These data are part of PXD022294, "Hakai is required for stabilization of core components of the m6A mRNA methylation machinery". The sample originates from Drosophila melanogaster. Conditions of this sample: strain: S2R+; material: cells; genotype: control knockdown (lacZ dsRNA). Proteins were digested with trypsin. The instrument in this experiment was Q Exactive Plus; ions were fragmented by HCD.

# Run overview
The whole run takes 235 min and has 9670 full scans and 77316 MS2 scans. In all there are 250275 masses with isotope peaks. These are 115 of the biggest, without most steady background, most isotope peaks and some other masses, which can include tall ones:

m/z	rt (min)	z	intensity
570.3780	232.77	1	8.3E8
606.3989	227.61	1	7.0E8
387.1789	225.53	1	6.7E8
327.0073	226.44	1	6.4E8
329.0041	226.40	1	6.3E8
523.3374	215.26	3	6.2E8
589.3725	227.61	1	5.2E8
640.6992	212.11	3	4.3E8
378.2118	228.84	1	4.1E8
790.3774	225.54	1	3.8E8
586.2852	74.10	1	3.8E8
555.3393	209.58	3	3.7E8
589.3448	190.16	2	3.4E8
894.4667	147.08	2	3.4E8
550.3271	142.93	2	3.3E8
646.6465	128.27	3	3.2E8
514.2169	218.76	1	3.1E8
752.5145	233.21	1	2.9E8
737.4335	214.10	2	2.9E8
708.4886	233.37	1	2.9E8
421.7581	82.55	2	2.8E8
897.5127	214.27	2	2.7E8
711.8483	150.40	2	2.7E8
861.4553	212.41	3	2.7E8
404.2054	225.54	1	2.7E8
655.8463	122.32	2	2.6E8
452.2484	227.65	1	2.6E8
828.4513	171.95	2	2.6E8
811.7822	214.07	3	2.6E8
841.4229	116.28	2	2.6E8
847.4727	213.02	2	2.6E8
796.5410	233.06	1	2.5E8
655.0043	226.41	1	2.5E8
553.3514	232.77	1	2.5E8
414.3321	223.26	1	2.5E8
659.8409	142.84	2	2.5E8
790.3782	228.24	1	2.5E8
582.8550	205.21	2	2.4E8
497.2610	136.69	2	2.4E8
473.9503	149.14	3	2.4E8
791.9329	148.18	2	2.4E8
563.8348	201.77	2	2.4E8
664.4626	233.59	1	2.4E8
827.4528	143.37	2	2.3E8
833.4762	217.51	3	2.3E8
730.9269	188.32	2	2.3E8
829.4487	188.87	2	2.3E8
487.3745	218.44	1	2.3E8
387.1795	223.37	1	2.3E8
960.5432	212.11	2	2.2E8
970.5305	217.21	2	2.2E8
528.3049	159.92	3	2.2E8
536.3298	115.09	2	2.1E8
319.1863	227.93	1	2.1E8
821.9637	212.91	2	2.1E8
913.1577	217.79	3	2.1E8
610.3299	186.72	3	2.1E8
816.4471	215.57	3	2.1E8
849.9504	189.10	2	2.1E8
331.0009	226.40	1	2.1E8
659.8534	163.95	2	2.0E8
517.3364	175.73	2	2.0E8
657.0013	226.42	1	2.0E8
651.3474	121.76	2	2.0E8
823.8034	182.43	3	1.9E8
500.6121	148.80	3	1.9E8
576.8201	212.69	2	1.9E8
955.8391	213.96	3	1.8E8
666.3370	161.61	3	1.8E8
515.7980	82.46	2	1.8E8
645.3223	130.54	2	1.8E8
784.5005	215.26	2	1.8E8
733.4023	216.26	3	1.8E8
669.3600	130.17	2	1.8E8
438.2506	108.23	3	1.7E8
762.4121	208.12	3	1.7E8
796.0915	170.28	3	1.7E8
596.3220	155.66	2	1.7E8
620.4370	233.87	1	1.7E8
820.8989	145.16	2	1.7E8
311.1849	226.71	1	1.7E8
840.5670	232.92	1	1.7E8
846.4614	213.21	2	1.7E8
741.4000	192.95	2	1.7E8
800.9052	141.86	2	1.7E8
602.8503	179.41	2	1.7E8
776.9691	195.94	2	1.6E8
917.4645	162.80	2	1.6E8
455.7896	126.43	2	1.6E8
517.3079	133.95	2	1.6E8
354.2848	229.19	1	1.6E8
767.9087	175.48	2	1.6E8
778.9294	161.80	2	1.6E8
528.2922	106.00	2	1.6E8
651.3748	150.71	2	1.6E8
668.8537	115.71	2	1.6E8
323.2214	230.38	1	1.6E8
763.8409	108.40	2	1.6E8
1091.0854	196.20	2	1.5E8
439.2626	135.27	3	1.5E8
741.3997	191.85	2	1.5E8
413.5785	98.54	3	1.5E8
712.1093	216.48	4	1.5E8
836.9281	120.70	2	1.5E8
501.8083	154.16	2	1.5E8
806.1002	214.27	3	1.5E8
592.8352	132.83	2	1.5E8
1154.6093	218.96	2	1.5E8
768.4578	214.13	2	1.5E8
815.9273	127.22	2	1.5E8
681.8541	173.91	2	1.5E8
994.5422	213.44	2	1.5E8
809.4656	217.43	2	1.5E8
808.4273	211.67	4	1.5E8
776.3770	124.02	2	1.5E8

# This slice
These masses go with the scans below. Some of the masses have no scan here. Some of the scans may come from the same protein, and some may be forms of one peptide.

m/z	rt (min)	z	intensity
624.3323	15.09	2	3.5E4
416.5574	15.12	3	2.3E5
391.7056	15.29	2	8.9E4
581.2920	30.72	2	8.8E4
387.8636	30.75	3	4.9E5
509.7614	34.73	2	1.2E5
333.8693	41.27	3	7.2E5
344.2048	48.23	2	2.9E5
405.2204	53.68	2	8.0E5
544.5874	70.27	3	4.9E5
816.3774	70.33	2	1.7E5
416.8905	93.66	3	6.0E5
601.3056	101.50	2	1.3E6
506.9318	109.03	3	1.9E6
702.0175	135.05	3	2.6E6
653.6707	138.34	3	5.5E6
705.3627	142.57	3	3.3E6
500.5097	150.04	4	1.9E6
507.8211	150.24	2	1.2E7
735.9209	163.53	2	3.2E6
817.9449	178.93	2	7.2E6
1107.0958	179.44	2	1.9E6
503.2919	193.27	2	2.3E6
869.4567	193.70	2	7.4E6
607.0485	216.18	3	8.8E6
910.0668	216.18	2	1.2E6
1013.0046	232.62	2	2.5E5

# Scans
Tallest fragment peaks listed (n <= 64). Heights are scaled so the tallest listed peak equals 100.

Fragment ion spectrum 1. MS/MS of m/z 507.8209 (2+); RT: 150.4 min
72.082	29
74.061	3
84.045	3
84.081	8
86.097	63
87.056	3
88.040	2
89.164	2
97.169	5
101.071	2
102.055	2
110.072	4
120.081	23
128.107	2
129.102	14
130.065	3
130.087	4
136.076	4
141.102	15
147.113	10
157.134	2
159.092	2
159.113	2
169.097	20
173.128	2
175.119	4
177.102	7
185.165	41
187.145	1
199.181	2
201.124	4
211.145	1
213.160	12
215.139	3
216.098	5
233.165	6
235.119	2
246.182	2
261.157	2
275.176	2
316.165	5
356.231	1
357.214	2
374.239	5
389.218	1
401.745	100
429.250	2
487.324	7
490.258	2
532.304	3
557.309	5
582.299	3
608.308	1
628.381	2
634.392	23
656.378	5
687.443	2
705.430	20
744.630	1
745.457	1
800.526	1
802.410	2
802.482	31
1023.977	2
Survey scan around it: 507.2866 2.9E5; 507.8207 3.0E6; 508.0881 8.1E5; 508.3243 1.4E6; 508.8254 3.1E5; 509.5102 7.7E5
Interpretation: LVPAFLQVK
Probability correct: 0.99
Source protein: DNA-directed RNA polymerase III subunit RPC2 (Polr3B, P25167)
Peaks accounted for:
  147.113 y1
  246.182 y2
  374.239 y3
  487.324 y4
  634.392 y5
  705.430 y6
  802.482 y7
  401.745 y7^2
  213.160 b2
  129.102 y1-H2O
  130.087 y1-NH3
  356.231 y3-H2O
  357.214 y3-NH3
  185.165 a2
  141.102 internal PA-CO
  169.097 internal PA
  316.165 internal PAF
  389.218 internal FLQ
  429.250 internal PAFL
  557.309 internal PAFLQ
  656.378 internal PAFLQV
  72.082 Imm-V
  84.045 Imm-Q-NH3
  84.081 Imm-K-NH3
  86.097 Imm-L/I
  101.071 Imm-Q
  120.081 Imm-F

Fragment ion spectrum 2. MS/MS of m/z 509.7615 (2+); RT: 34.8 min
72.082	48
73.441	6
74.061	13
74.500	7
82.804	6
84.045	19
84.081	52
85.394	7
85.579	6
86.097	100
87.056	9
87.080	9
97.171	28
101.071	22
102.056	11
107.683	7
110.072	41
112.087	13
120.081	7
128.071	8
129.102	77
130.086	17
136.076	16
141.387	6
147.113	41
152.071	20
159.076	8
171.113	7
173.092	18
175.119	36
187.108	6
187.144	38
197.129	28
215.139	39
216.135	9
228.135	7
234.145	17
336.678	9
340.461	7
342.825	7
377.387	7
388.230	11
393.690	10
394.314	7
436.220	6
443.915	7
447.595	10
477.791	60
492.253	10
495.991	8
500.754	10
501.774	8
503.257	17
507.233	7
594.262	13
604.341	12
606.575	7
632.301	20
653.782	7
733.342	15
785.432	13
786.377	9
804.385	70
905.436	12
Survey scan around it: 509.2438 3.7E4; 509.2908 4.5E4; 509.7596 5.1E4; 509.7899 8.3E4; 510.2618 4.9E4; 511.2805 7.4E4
Interpretation: LTEEEKNR
Probability correct: 0.25
Other contenders: another sequence or form - 0.75
Source protein: Alpha-S2-casein (CSN1S2, P02663, Bos taurus), a common contaminant, if the peptide is right
Peaks accounted for:
  175.119 y1
  804.385 y6
  905.436 y7
  215.139 b2
  786.377 y6-H2O
  393.690 y6-H2O^2
  197.129 b2-H2O
  187.144 a2
  500.754 precursor-H2O^2
  74.061 Imm-T
  84.045 Imm-E-H2O
  84.081 Imm-K-NH3
  86.097 Imm-L/I
  87.056 Imm-N
  102.056 Imm-E
  112.087 Imm-R-NH3

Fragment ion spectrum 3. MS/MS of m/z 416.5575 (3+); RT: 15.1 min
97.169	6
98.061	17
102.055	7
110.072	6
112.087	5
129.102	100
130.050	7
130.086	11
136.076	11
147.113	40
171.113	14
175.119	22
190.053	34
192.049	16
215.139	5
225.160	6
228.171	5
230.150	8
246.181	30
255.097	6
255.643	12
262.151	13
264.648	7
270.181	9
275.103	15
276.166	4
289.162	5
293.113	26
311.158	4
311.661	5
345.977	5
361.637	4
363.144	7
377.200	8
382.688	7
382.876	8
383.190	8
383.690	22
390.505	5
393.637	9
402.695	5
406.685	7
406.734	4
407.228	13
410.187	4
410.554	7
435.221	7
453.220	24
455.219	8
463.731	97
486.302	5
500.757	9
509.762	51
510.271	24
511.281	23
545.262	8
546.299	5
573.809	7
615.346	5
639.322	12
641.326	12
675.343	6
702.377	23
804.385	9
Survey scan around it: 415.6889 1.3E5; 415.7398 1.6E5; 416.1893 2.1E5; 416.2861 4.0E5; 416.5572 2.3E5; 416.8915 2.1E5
Interpretation: TKLTEEEKNR
Probability correct: 0.99
Source protein: Alpha-S2-casein (CSN1S2, P02663, Bos taurus), a common contaminant
Peaks accounted for:
  175.119 y1
  289.162 y2
  546.299 y4
  675.343 y5
  804.385 y6
  402.695 y6^2
  453.220 y7^2
  509.762 y8^2
  573.809 y9^2
  382.876 y9^3
  230.150 b2
  264.648 y4-H2O^2
  500.757 y8-H2O^2
  410.554 precursor-H2O^3
  102.055 Imm-E
  112.087 Imm-R-NH3

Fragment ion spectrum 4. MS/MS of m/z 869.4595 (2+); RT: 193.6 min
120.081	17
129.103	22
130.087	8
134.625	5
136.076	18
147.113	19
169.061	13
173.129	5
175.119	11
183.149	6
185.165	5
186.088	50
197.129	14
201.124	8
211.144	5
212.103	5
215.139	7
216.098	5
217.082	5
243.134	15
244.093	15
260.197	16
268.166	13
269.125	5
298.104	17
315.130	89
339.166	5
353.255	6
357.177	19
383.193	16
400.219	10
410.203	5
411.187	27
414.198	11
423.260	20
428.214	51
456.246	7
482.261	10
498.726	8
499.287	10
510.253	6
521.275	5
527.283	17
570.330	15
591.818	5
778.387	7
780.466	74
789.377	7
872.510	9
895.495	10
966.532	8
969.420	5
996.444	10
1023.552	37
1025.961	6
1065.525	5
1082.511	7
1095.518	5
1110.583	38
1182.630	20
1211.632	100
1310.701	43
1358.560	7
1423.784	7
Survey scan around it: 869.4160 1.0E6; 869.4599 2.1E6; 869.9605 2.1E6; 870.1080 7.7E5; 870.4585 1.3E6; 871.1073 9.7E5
Interpretation: ANELVTSGADPLFYLK
Probability correct: 0.99
Source protein: DNA-directed RNA polymerase III subunit RPC2 (Polr3B, P25167)
Peaks accounted for:
  147.113 y1
  260.197 y2
  423.260 y3
  570.330 y4
  780.466 y6
  895.495 y7
  966.532 y8
  1023.552 y9
  1110.583 y10
  1211.632 y11
  1310.701 y12
  1423.784 y13
  186.088 b2
  315.130 b3
  428.214 b4
  527.283 b5
  129.103 y1-H2O
  130.087 y1-NH3
  169.061 b2-NH3
  298.104 b3-NH3
  410.203 b4-H2O
  411.187 b4-NH3
  510.253 b5-NH3
  400.219 a4
  499.287 a5
  173.129 internal VT-CO
  183.149 internal PL-CO
  201.124 internal VT
  211.144 internal PL
  215.139 internal EL-CO
  216.098 internal SGA
  243.134 internal EL
  244.093 internal NE
  339.166 internal NEL-H2O
  357.177 internal NEL
  456.246 internal NELV
  521.275 internal PLFY
  120.081 Imm-F
  136.076 Imm-Y

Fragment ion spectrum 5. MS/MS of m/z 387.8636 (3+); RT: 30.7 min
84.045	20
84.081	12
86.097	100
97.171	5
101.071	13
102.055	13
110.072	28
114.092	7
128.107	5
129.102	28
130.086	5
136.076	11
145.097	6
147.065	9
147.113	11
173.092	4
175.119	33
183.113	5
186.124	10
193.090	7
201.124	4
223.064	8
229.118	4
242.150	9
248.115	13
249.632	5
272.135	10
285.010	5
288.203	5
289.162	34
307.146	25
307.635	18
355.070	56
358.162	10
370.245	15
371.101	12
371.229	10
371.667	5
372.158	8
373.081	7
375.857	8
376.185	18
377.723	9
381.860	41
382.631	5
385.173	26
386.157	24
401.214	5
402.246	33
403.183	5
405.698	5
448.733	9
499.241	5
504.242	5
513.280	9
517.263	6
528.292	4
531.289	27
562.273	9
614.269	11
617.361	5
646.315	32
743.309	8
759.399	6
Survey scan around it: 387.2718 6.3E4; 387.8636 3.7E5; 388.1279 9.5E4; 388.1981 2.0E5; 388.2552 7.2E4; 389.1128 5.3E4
Interpretation: QHHLDELNR
Probability correct: 0.99
Source protein: DNA-directed RNA polymerase III subunit RPC2 (Polr3B, P25167)
Peaks accounted for:
  175.119 y1
  289.162 y2
  402.246 y3
  531.289 y4
  646.315 y5
  759.399 y6
  448.733 y7^2
  517.263 y8^2
  403.183 b3
  272.135 y2-NH3
  513.280 y4-H2O
  248.115 b2-H2O
  385.173 b3-H2O
  386.157 b3-NH3
  193.090 b3-H2O^2
  499.241 b4-NH3
  249.632 b4-H2O^2
  614.269 b5-NH3
  307.146 b5-H2O^2
  307.635 b5-NH3^2
  743.309 b6-NH3
  371.667 b6-H2O^2
  372.158 b6-NH3^2
  101.071 a1
  381.860 precursor-H2O^3
  201.124 internal LD-CO
  229.118 internal LD
  358.162 internal LDE
  84.045 Imm-E-H2O
  86.097 Imm-L/I
  102.055 Imm-E
  110.072 Imm-H

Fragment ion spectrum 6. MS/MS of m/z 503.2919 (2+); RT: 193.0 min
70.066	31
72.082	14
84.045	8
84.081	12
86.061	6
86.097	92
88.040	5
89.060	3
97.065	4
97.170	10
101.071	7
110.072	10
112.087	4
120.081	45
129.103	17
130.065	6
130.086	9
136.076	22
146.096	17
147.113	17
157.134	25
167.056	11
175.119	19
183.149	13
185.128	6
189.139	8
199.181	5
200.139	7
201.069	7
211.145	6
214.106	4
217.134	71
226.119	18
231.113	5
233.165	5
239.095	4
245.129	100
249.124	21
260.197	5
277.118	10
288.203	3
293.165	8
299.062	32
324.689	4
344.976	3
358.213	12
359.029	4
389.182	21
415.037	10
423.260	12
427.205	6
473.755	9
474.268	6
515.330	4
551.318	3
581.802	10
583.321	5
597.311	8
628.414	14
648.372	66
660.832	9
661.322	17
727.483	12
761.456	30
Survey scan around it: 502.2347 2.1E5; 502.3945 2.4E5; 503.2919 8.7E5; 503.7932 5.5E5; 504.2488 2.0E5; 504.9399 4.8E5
Interpretation: (+26.02)-FALPQYLK
Probability correct: 0.75
Other contenders: another sequence or form - 0.25
Source protein: Alpha-S2-casein (CSN1S2, P02663, Bos taurus), a common contaminant, if the peptide is right
Peaks accounted for:
  147.113 y1
  260.197 y2
  423.260 y3
  551.318 y4
  648.372 y5
  324.689 y5^2
  761.456 y6
  245.129 b2
  358.213 b3
  583.321 b5
  129.103 y1-H2O
  130.086 y1-NH3
  146.096 a1
  217.134 a2
  157.134 internal AL-CO
  183.149 internal LP-CO
  185.128 internal AL
  211.145 internal LP
  226.119 internal PQ
  389.182 internal PQY
  70.066 Imm-P
  84.045 Imm-Q-NH3
  84.081 Imm-K-NH3
  86.097 Imm-L/I
  101.071 Imm-Q
  120.081 Imm-F
  136.076 Imm-Y

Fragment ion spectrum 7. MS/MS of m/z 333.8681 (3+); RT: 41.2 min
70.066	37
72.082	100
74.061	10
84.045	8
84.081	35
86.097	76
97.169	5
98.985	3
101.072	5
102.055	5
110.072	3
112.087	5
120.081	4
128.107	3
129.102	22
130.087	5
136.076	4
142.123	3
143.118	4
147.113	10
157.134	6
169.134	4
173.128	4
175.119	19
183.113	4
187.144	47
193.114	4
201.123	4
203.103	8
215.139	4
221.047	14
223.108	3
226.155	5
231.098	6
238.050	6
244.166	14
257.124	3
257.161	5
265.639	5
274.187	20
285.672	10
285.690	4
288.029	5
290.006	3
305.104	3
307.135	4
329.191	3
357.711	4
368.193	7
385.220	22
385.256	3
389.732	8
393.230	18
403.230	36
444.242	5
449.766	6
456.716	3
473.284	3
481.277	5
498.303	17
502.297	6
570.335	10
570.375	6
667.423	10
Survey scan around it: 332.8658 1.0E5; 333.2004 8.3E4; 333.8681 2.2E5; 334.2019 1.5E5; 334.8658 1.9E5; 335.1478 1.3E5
Interpretation: TIADKNIPK
Probability correct: 0.45
Other contenders: KQQLVEVR - 0.30; another sequence or form - 0.25
Different peptides fit this precursor.
Source protein: DNA-directed RNA polymerase III subunit RPC2 (Polr3B, P25167), if the peptide is right
Fragments explained for the first candidate:
  147.113 y1
  74.061 y1^2
  244.166 y2
  357.711 y6^2
  393.230 y7^2
  215.139 b2
  129.102 y1-H2O
  130.087 y1-NH3
  226.155 y2-H2O
  187.144 a2
  70.066 Imm-P
  84.081 Imm-K-NH3
  86.097 Imm-L/I

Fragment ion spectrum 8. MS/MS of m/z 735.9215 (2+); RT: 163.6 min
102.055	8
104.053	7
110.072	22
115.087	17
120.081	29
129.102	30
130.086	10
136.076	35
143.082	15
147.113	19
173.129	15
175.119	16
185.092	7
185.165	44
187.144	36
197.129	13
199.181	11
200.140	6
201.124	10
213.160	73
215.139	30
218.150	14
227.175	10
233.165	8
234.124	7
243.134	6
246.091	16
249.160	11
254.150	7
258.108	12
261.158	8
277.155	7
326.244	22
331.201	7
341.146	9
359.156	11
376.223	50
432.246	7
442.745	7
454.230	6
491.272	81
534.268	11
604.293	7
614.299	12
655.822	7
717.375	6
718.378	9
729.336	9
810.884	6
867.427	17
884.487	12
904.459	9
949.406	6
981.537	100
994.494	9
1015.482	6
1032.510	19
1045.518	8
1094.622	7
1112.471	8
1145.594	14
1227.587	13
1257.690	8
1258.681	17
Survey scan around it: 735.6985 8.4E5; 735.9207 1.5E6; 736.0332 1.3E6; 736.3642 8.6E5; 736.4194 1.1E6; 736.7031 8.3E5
Interpretation: VILIQEQLSWNK
Probability correct: 0.99
Source protein: DNA-directed RNA polymerase III subunit RPC2 (Polr3B, P25167)
Peaks accounted for:
  147.113 y1
  261.158 y2
  534.268 y4
  904.459 y7
  1032.510 y8
  1145.594 y9
  1258.681 y10
  213.160 b2
  326.244 b3
  129.102 y1-H2O
  130.086 y1-NH3
  1015.482 y8-NH3
  185.165 a2
  102.055 Imm-E

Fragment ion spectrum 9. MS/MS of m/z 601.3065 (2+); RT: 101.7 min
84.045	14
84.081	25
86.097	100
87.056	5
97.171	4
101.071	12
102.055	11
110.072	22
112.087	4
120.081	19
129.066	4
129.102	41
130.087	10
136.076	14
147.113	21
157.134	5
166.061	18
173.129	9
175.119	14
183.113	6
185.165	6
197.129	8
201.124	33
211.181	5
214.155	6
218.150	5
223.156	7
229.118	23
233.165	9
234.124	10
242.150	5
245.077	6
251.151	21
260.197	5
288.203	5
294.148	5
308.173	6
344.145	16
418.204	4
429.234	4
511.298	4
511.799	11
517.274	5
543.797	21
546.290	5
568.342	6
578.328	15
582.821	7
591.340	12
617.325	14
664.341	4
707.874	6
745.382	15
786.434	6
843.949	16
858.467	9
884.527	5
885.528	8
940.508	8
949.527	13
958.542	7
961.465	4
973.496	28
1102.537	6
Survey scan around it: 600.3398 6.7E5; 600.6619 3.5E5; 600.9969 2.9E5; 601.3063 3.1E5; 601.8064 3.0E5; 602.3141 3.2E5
Interpretation: VEDIQAELER
Probability correct: 0.99
Source protein: DNA-directed RNA polymerase III subunit RPC2 (Polr3B, P25167)
Peaks accounted for:
  175.119 y1
  546.290 y4
  617.325 y5
  745.382 y6
  858.467 y7
  973.496 y8
  1102.537 y9
  229.118 b2
  344.145 b3
  201.124 a2
  84.045 Imm-E-H2O
  86.097 Imm-L/I
  101.071 Imm-Q
  102.055 Imm-E
  112.087 Imm-R-NH3

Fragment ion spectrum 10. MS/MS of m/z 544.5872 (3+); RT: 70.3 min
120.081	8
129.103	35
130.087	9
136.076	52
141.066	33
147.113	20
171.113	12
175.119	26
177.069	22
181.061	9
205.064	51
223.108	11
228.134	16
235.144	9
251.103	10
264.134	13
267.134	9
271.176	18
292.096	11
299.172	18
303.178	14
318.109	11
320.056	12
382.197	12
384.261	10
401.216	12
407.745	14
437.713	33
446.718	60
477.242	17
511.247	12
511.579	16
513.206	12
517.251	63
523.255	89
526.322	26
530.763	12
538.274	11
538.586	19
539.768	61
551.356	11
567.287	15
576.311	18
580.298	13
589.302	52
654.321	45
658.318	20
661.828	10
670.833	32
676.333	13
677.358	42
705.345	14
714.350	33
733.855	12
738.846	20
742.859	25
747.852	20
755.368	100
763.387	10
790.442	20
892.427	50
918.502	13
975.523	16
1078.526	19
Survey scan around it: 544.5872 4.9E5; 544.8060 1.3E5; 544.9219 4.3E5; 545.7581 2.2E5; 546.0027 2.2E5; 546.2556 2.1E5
Interpretation: M(+15.99)GSYVSVHTSYTQR
Probability correct: 0.99
Source protein: DNA-directed RNA polymerase III subunit RPC2 (Polr3B, P25167)
Peaks accounted for:
  175.119 y1
  303.178 y2
  567.287 y4
  654.321 y5
  755.368 y6
  892.427 y7
  446.718 y7^2
  1078.526 y9
  539.768 y9^2
  589.302 y10^2
  670.833 y11^2
  714.350 y12^2
  742.859 y13^2
  205.064 b2
  292.096 b3
  437.713 y7-H2O^2
  530.763 y9-H2O^2
  580.298 y10-H2O^2
  661.828 y11-H2O^2
  705.345 y12-H2O^2
  733.855 y13-H2O^2
  141.066 b2-CH4SO
  676.333 b7-CH4SO
  177.069 a2
  523.255 precursor-CH4SO^3
  538.586 precursor-H2O^3
  223.108 internal SY-CO
  251.103 internal SY
  136.076 Imm-Y
Probable second peptide in the scan: LGGALTVSSQR (2+, m/z 544.81): b2 171.113, b3 228.134, b4 299.172, y4 477.242, y5 576.311, y6 677.358, y7 790.442, y9 918.502, y10 975.523

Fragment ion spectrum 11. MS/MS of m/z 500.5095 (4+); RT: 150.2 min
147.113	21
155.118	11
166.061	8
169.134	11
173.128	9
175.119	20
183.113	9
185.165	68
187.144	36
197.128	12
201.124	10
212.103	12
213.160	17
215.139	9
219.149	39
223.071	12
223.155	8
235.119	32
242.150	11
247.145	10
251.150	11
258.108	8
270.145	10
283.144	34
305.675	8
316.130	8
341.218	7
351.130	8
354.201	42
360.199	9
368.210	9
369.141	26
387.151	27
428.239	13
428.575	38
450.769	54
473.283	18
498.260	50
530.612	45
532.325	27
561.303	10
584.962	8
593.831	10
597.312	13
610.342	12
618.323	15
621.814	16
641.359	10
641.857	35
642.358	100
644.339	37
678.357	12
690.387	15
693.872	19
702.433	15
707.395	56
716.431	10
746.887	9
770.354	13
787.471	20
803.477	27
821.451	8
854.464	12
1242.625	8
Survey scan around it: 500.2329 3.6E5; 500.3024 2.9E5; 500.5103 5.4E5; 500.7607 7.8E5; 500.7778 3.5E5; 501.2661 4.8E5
Interpretation: VFYPHLSTEAFPHLQGR
Probability correct: 0.99
Source protein: GPI mannosyltransferase 4 (PIG-Z, Q8MT80)
Peaks accounted for:
  175.119 y1
  360.199 y3
  473.283 y4
  610.342 y5
  305.675 y5^2
  707.395 y6
  354.201 y6^2
  854.464 y7
  1242.625 y11
  621.814 y11^2
  678.357 y12^2
  746.887 y13^2
  498.260 y13^3
  530.612 y14^3
  584.962 y15^3
  247.145 b2
  219.149 a2

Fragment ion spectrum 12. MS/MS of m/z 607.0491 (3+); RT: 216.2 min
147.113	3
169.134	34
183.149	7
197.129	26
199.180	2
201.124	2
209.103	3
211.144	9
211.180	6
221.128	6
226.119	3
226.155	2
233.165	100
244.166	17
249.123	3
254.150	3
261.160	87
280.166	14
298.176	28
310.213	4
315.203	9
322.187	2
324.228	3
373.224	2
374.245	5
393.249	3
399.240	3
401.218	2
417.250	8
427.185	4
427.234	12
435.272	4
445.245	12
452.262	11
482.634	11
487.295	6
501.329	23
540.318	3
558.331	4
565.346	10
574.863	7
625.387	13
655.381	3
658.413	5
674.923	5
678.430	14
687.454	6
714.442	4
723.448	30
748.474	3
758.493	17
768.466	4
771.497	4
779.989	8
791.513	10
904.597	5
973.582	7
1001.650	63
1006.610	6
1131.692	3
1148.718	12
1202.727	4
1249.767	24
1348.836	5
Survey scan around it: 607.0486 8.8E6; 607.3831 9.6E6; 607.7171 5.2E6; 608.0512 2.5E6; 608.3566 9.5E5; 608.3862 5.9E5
Interpretation: FLLPVTFPLILLHAPK
Probability correct: 0.99
Source protein: GPI mannosyltransferase 4 (PIG-Z, Q8MT80)
Peaks accounted for:
  147.113 y1
  244.166 y2
  315.203 y3
  452.262 y4
  565.346 y5
  678.430 y6
  791.513 y7
  904.597 y8
  1001.650 y9
  501.329 y9^2
  1148.718 y10
  574.863 y10^2
  1249.767 y11
  625.387 y11^2
  1348.836 y12
  674.923 y12^2
  723.448 y13^2
  482.634 y13^3
  779.989 y14^2
  261.160 b2
  374.245 b3
  226.155 y2-H2O
  298.176 y3-NH3
  1131.692 y10-NH3
  714.442 y13-H2O^2
  233.165 a2
  169.134 internal PV-CO
  183.149 internal LP-CO
  197.129 internal PV
  201.124 internal VT
  209.103 internal HA
  211.144 internal LP
  221.128 internal TF-CO
  249.123 internal TF
  310.213 internal LPV
  322.187 internal LHA
  324.228 internal LLP
  435.272 internal LLHA
  445.245 internal PVTF
  655.381 internal PVTFPL
  687.454 internal PLILLH

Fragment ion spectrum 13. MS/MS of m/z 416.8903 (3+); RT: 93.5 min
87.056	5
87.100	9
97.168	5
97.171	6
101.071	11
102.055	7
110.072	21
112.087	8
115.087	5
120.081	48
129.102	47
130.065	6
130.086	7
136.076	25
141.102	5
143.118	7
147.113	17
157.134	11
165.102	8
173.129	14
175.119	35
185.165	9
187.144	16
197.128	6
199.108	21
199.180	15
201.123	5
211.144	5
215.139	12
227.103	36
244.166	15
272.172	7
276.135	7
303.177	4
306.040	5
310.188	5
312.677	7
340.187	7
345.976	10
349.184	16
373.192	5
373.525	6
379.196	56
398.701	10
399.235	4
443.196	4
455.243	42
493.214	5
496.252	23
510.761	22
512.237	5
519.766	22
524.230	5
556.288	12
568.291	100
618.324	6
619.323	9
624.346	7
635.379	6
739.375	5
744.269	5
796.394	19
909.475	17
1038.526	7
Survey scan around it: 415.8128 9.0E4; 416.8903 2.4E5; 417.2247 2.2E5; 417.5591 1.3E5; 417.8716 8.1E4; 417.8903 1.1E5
Interpretation: IPEIGDKFSSR
Probability correct: 0.99
Source protein: DNA-directed RNA polymerase III subunit RPC2 (Polr3B, P25167)
Peaks accounted for:
  175.119 y1
  349.184 y3
  496.252 y4
  624.346 y5
  312.677 y5^2
  739.375 y6
  796.394 y7
  398.701 y7^2
  909.475 y8
  455.243 y8^2
  1038.526 y9
  519.766 y9^2
  568.291 y10^2
  379.196 y10^3
  211.144 b2
  340.187 b3
  510.761 y9-H2O^2
  199.108 internal PE-CO
  227.103 internal PE
  512.237 internal PEIGD
  102.055 Imm-E
  112.087 Imm-R-NH3
  120.081 Imm-F

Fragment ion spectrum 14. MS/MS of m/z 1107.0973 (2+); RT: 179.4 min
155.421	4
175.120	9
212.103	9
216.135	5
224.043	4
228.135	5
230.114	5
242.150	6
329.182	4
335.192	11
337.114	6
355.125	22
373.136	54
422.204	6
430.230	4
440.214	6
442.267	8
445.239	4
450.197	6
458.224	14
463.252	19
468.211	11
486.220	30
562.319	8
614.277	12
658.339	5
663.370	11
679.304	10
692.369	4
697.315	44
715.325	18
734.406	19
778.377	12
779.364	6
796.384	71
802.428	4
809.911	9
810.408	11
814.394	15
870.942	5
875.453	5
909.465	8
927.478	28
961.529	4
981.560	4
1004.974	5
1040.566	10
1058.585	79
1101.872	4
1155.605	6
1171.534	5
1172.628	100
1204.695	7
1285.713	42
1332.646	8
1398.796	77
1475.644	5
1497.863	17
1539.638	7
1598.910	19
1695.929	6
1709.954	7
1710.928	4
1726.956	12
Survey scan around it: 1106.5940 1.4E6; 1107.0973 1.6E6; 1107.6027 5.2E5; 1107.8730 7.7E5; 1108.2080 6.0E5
Interpretation: not identified

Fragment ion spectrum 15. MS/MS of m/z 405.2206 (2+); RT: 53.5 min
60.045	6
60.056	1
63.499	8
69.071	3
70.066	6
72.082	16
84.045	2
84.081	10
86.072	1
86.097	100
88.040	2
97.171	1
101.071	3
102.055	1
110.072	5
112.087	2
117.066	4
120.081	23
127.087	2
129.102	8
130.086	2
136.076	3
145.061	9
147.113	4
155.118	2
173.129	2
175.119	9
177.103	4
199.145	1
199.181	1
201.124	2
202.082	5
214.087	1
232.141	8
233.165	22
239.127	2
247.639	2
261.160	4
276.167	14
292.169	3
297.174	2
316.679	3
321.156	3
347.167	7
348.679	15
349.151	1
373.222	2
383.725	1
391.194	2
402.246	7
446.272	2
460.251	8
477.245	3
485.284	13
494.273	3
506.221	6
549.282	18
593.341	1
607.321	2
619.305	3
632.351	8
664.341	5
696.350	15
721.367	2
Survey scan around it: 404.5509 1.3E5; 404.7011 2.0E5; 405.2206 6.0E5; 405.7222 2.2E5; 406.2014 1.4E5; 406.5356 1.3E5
Interpretation: unassigned
Several fragments fit a peptide of similar m/z: SGGFIDGR (2+, m/z 404.70): b2 145.061, y1 175.119, b3 202.082, y2 232.141, y3 347.167, b4 349.151, y4 460.251, y5 607.321, y6 664.341, y7 721.367

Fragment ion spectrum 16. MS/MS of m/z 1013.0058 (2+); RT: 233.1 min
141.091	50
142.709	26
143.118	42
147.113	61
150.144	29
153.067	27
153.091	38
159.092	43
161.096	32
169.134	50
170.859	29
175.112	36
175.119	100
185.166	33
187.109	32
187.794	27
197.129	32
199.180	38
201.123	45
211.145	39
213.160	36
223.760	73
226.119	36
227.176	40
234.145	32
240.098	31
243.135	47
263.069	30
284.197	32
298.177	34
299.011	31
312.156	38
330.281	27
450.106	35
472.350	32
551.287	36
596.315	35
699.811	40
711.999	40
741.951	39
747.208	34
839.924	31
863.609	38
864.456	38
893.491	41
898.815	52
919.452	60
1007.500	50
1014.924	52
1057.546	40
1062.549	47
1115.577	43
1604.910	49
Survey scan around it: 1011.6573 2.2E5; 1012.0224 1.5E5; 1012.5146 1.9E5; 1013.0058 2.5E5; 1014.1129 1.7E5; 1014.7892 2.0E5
Interpretation: unassigned

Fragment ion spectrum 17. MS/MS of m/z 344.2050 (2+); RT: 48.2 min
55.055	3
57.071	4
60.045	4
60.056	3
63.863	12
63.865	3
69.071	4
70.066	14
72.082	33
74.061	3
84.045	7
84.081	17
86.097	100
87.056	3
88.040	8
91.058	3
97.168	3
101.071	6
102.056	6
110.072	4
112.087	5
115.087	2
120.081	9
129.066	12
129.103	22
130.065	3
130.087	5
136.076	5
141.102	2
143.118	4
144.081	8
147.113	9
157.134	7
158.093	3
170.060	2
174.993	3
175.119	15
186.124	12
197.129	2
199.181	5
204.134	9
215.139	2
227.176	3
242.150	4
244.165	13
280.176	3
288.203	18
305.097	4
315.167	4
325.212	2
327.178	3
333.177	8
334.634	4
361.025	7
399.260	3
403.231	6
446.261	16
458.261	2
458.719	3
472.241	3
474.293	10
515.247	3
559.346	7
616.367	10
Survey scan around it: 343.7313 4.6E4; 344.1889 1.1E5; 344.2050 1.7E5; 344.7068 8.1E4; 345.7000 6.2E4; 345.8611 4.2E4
Interpretation: AGLLEGK
Probability correct: 0.99
Source protein: DNA-directed RNA polymerase III subunit RPC2 (Polr3B, P25167)
Peaks accounted for:
  147.113 y1
  204.134 y2
  333.177 y3
  446.261 y4
  559.346 y5
  280.176 y5^2
  616.367 y6
  129.066 b2
  242.150 b3
  129.103 y1-H2O
  130.087 y1-NH3
  186.124 y2-H2O
  315.167 y3-H2O
  101.071 a2
  84.045 Imm-E-H2O
  84.081 Imm-K-NH3
  86.097 Imm-L/I
  102.056 Imm-E

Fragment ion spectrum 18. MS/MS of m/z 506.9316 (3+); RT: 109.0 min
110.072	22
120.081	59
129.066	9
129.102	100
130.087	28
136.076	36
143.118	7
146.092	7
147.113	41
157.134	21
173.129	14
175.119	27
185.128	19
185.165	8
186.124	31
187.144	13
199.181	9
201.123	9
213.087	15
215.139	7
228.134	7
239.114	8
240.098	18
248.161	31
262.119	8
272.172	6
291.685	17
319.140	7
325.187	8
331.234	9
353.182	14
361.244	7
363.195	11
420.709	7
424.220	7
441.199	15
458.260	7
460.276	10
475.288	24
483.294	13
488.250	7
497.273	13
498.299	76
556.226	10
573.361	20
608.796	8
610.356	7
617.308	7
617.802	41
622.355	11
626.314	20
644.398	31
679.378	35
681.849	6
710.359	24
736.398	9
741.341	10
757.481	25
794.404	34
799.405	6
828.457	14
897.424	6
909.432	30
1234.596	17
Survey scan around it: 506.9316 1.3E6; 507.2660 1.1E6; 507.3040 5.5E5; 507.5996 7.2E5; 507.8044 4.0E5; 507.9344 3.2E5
Interpretation: VGKPDIDDGFNITK
Probability correct: 0.99
Source protein: DNA-directed RNA polymerase III subunit RPC2 (Polr3B, P25167)
Peaks accounted for:
  147.113 y1
  248.161 y2
  361.244 y3
  475.288 y4
  622.355 y5
  679.378 y6
  794.404 y7
  909.432 y8
  1234.596 y11
  617.802 y11^2
  681.849 y12^2
  710.359 y13^2
  497.273 b5
  610.356 b6
  363.195 b7^2
  420.709 b8^2
  897.424 b9
  130.087 y1-NH3
  458.260 y4-NH3
  608.796 y11-H2O^2
  129.102 a2
  186.124 internal GK
  187.144 internal IT-CO
  213.087 internal PD
  215.139 internal IT
  228.134 internal NI
  262.119 internal FN
  319.140 internal GFN
  441.199 internal PDID
  556.226 internal PDIDD
  120.081 Imm-F

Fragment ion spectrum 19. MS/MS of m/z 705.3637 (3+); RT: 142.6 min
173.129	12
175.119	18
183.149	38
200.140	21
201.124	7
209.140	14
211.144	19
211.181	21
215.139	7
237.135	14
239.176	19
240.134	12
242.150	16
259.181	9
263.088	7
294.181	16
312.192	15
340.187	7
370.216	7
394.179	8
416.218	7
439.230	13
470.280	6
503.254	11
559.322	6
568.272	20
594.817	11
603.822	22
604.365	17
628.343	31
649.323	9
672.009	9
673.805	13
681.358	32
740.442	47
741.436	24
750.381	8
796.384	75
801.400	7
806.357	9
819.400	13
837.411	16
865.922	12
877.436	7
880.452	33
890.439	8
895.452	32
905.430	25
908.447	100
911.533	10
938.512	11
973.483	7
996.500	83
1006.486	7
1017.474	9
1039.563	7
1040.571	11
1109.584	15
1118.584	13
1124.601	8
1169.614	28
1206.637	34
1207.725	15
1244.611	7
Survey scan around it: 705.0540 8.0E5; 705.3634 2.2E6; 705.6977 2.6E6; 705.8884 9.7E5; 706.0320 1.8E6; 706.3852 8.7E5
Interpretation: LRDTTYSAPITVDIEYTR
Probability correct: 0.99
Source protein: DNA-directed RNA polymerase III subunit RPC2 (Polr3B, P25167)
Peaks accounted for:
  175.119 y1
  439.230 y3
  568.272 y4
  681.358 y5
  796.384 y6
  895.452 y7
  996.500 y8
  1109.584 y9
  1206.637 y10
  603.822 y10^2
  750.381 b6
  837.411 b7
  908.447 b8
  503.254 b9^2
  1118.584 b10
  877.436 y7-H2O
  594.817 y10-H2O^2
  819.400 b7-H2O
  890.439 b8-H2O
  880.452 a8
  173.129 internal TV-CO
  183.149 internal PI-CO
  201.124 internal TV
  211.144 internal PI
  215.139 internal IT
  294.181 internal PIT-H2O
  312.192 internal PIT

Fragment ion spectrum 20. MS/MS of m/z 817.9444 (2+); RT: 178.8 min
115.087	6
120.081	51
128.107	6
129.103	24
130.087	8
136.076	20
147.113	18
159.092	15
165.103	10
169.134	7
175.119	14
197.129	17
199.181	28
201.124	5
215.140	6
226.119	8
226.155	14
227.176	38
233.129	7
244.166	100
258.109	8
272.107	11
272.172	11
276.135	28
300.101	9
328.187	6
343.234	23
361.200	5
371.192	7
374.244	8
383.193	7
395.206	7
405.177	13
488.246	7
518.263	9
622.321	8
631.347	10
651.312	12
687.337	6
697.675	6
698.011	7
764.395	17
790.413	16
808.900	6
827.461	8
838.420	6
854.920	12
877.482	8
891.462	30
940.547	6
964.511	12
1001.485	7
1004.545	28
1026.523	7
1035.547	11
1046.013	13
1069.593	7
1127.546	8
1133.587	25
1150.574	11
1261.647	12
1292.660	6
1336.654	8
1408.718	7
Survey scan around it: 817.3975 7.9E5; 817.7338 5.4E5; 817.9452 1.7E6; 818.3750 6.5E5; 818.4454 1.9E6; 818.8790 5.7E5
Interpretation: LLFQELTSM(+15.99)NVVPK
Probability correct: 0.99
Source protein: DNA-directed RNA polymerase III subunit RPC2 (Polr3B, P25167)
Peaks accounted for:
  147.113 y1
  244.166 y2
  343.234 y3
  790.413 y7
  891.462 y8
  1004.545 y9
  1133.587 y10
  1261.647 y11
  1408.718 y12
  227.176 b2
  374.244 b3
  631.347 b5
  1292.660 b11
  129.103 y1-H2O
  130.087 y1-NH3
  226.155 y2-H2O
  940.547 y9-CH4SO
  1069.593 y10-CH4SO
  622.321 y11-H2O^2
  827.461 b7-H2O
  199.181 a2
  169.134 internal VP-CO
  197.129 internal VP
  215.140 internal LT
  258.109 internal QE
  276.135 internal FQ
  371.192 internal QEL
  405.177 internal FQE
  518.263 internal LFQE
  120.081 Imm-F

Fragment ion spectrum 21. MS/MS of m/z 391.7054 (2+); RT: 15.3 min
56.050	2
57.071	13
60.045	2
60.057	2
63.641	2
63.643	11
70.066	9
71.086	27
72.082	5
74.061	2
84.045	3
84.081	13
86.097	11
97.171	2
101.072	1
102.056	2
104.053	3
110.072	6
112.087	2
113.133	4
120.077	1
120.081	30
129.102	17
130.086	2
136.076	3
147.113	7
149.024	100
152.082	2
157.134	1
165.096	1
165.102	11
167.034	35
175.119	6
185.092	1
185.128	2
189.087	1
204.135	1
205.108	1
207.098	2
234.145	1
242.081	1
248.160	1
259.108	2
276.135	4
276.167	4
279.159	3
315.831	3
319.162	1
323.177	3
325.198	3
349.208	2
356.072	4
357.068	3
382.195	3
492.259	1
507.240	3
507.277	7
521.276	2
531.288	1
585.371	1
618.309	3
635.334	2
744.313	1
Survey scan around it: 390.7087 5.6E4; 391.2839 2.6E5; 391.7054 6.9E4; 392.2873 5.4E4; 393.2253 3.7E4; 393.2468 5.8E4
Interpretation: FQSATTK
Probability correct: 0.80
Other contenders: another sequence or form - 0.20
Source protein: DNA-directed RNA polymerase III subunit RPC2 (Polr3B, P25167), if the peptide is right
Peaks accounted for:
  147.113 y1
  248.160 y2
  349.208 y3
  507.277 y5
  635.334 y6
  276.135 b2
  129.102 y1-H2O
  130.086 y1-NH3
  618.309 y6-NH3
  259.108 b2-NH3
  60.045 Imm-S
  74.061 Imm-T
  84.045 Imm-Q-NH3
  84.081 Imm-K-NH3
  101.072 Imm-Q
  120.081 Imm-F

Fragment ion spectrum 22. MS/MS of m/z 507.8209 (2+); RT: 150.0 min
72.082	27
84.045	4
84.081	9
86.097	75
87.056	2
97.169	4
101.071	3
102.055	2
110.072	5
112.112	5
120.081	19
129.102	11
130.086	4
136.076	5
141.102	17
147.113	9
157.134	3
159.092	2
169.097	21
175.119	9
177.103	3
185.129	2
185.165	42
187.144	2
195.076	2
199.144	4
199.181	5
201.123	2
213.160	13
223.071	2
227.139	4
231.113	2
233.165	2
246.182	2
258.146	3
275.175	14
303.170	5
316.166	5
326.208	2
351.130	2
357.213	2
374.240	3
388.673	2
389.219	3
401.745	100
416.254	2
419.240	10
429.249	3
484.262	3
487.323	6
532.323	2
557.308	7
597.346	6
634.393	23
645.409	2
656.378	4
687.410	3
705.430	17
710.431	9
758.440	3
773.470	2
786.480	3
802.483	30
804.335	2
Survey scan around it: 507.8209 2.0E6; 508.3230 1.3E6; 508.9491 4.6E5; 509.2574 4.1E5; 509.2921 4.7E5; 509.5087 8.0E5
The same precursor as scan 1 and at about the same time. Shared peaks include that scan's y1, y2, y3, y4, y5, y6, y7 and y7^2.
Interpretation: LVPAFLQVK
Probability correct: 0.99
Source protein: DNA-directed RNA polymerase III subunit RPC2 (Polr3B, P25167)
Peaks accounted for:
  147.113 y1
  246.182 y2
  374.240 y3
  487.323 y4
  634.393 y5
  705.430 y6
  802.483 y7
  401.745 y7^2
  213.160 b2
  129.102 y1-H2O
  130.086 y1-NH3
  357.213 y3-NH3
  185.165 a2
  141.102 internal PA-CO
  169.097 internal PA
  316.166 internal PAF
  389.219 internal FLQ
  429.249 internal PAFL
  557.308 internal PAFLQ
  656.378 internal PAFLQV
  72.082 Imm-V
  84.045 Imm-Q-NH3
  84.081 Imm-K-NH3
  86.097 Imm-L/I
  101.071 Imm-Q
  120.081 Imm-F

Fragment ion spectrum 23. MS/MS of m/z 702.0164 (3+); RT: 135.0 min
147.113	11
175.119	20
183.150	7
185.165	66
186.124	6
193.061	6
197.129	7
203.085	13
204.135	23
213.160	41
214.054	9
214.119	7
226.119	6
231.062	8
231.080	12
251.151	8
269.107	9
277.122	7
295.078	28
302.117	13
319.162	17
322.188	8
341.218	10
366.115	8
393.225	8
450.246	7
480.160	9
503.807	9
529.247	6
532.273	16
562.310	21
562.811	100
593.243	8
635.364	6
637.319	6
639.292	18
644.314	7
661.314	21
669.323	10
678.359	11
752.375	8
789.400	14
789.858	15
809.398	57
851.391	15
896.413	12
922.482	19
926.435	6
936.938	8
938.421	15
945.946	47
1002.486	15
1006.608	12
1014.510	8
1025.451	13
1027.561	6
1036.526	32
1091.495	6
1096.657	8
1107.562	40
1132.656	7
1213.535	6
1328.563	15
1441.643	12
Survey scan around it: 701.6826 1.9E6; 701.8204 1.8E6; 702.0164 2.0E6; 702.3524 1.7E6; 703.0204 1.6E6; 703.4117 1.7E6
Interpretation: no reliable match

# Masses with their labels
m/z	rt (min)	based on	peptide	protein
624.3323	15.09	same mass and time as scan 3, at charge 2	TKLTEEEKNR	CSN1S2 of Bos taurus, a contaminant
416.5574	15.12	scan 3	TKLTEEEKNR	CSN1S2 of Bos taurus, a contaminant
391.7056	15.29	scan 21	FQSATTK (uncertain)	Polr3B, if the peptide is right
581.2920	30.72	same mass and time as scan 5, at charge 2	QHHLDELNR	Polr3B
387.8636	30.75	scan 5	QHHLDELNR	Polr3B
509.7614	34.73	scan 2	LTEEEKNR (only a guess)	CSN1S2 of Bos taurus, a contaminant, if the peptide is right
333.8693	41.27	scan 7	TIADKNIPK (only a guess)	Polr3B, if the peptide is right
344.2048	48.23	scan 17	AGLLEGK	Polr3B
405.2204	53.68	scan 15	not assigned	-
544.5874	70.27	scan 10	M(+15.99)GSYVSVHTSYTQR	Polr3B
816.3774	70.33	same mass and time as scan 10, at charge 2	M(+15.99)GSYVSVHTSYTQR	Polr3B
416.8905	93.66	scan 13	IPEIGDKFSSR	Polr3B
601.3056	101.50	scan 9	VEDIQAELER	Polr3B
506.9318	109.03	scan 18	VGKPDIDDGFNITK	Polr3B
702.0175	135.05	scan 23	not assigned	-
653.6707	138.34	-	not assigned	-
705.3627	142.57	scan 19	LRDTTYSAPITVDIEYTR	Polr3B
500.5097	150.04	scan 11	VFYPHLSTEAFPHLQGR	PIG-Z
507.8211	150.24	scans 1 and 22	LVPAFLQVK	Polr3B
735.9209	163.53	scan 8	VILIQEQLSWNK	Polr3B
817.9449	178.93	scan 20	LLFQELTSM(+15.99)NVVPK	Polr3B
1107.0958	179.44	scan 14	not assigned	-
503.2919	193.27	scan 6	(+26.02)-FALPQYLK (uncertain)	CSN1S2 of Bos taurus, a contaminant, if the peptide is right
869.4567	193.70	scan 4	ANELVTSGADPLFYLK	Polr3B
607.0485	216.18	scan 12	FLLPVTFPLILLHAPK	PIG-Z
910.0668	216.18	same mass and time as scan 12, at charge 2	FLLPVTFPLILLHAPK	PIG-Z
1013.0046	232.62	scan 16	not assigned	-

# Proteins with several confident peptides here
- Scans 1, 4, 5, 8, 9, 10, 13, 17, 18, 19, 20 and 22: 11 peptides of DNA-directed RNA polymerase III subunit RPC2 (Polr3B, P25167). These scans cover residues 37-45, 69-84, 90-103, 112-129, 185-196, 575-588, 615-623, 896-906, 957-963, 975-984 and 1118-1131 of its 1137 residues. Scans 7 and 21 may belong here too.
- Scans 11 and 12: 2 peptides of GPI mannosyltransferase 4 (PIG-Z, Q8MT80). These scans cover residues 406-421 and 608-624 of its 696 residues.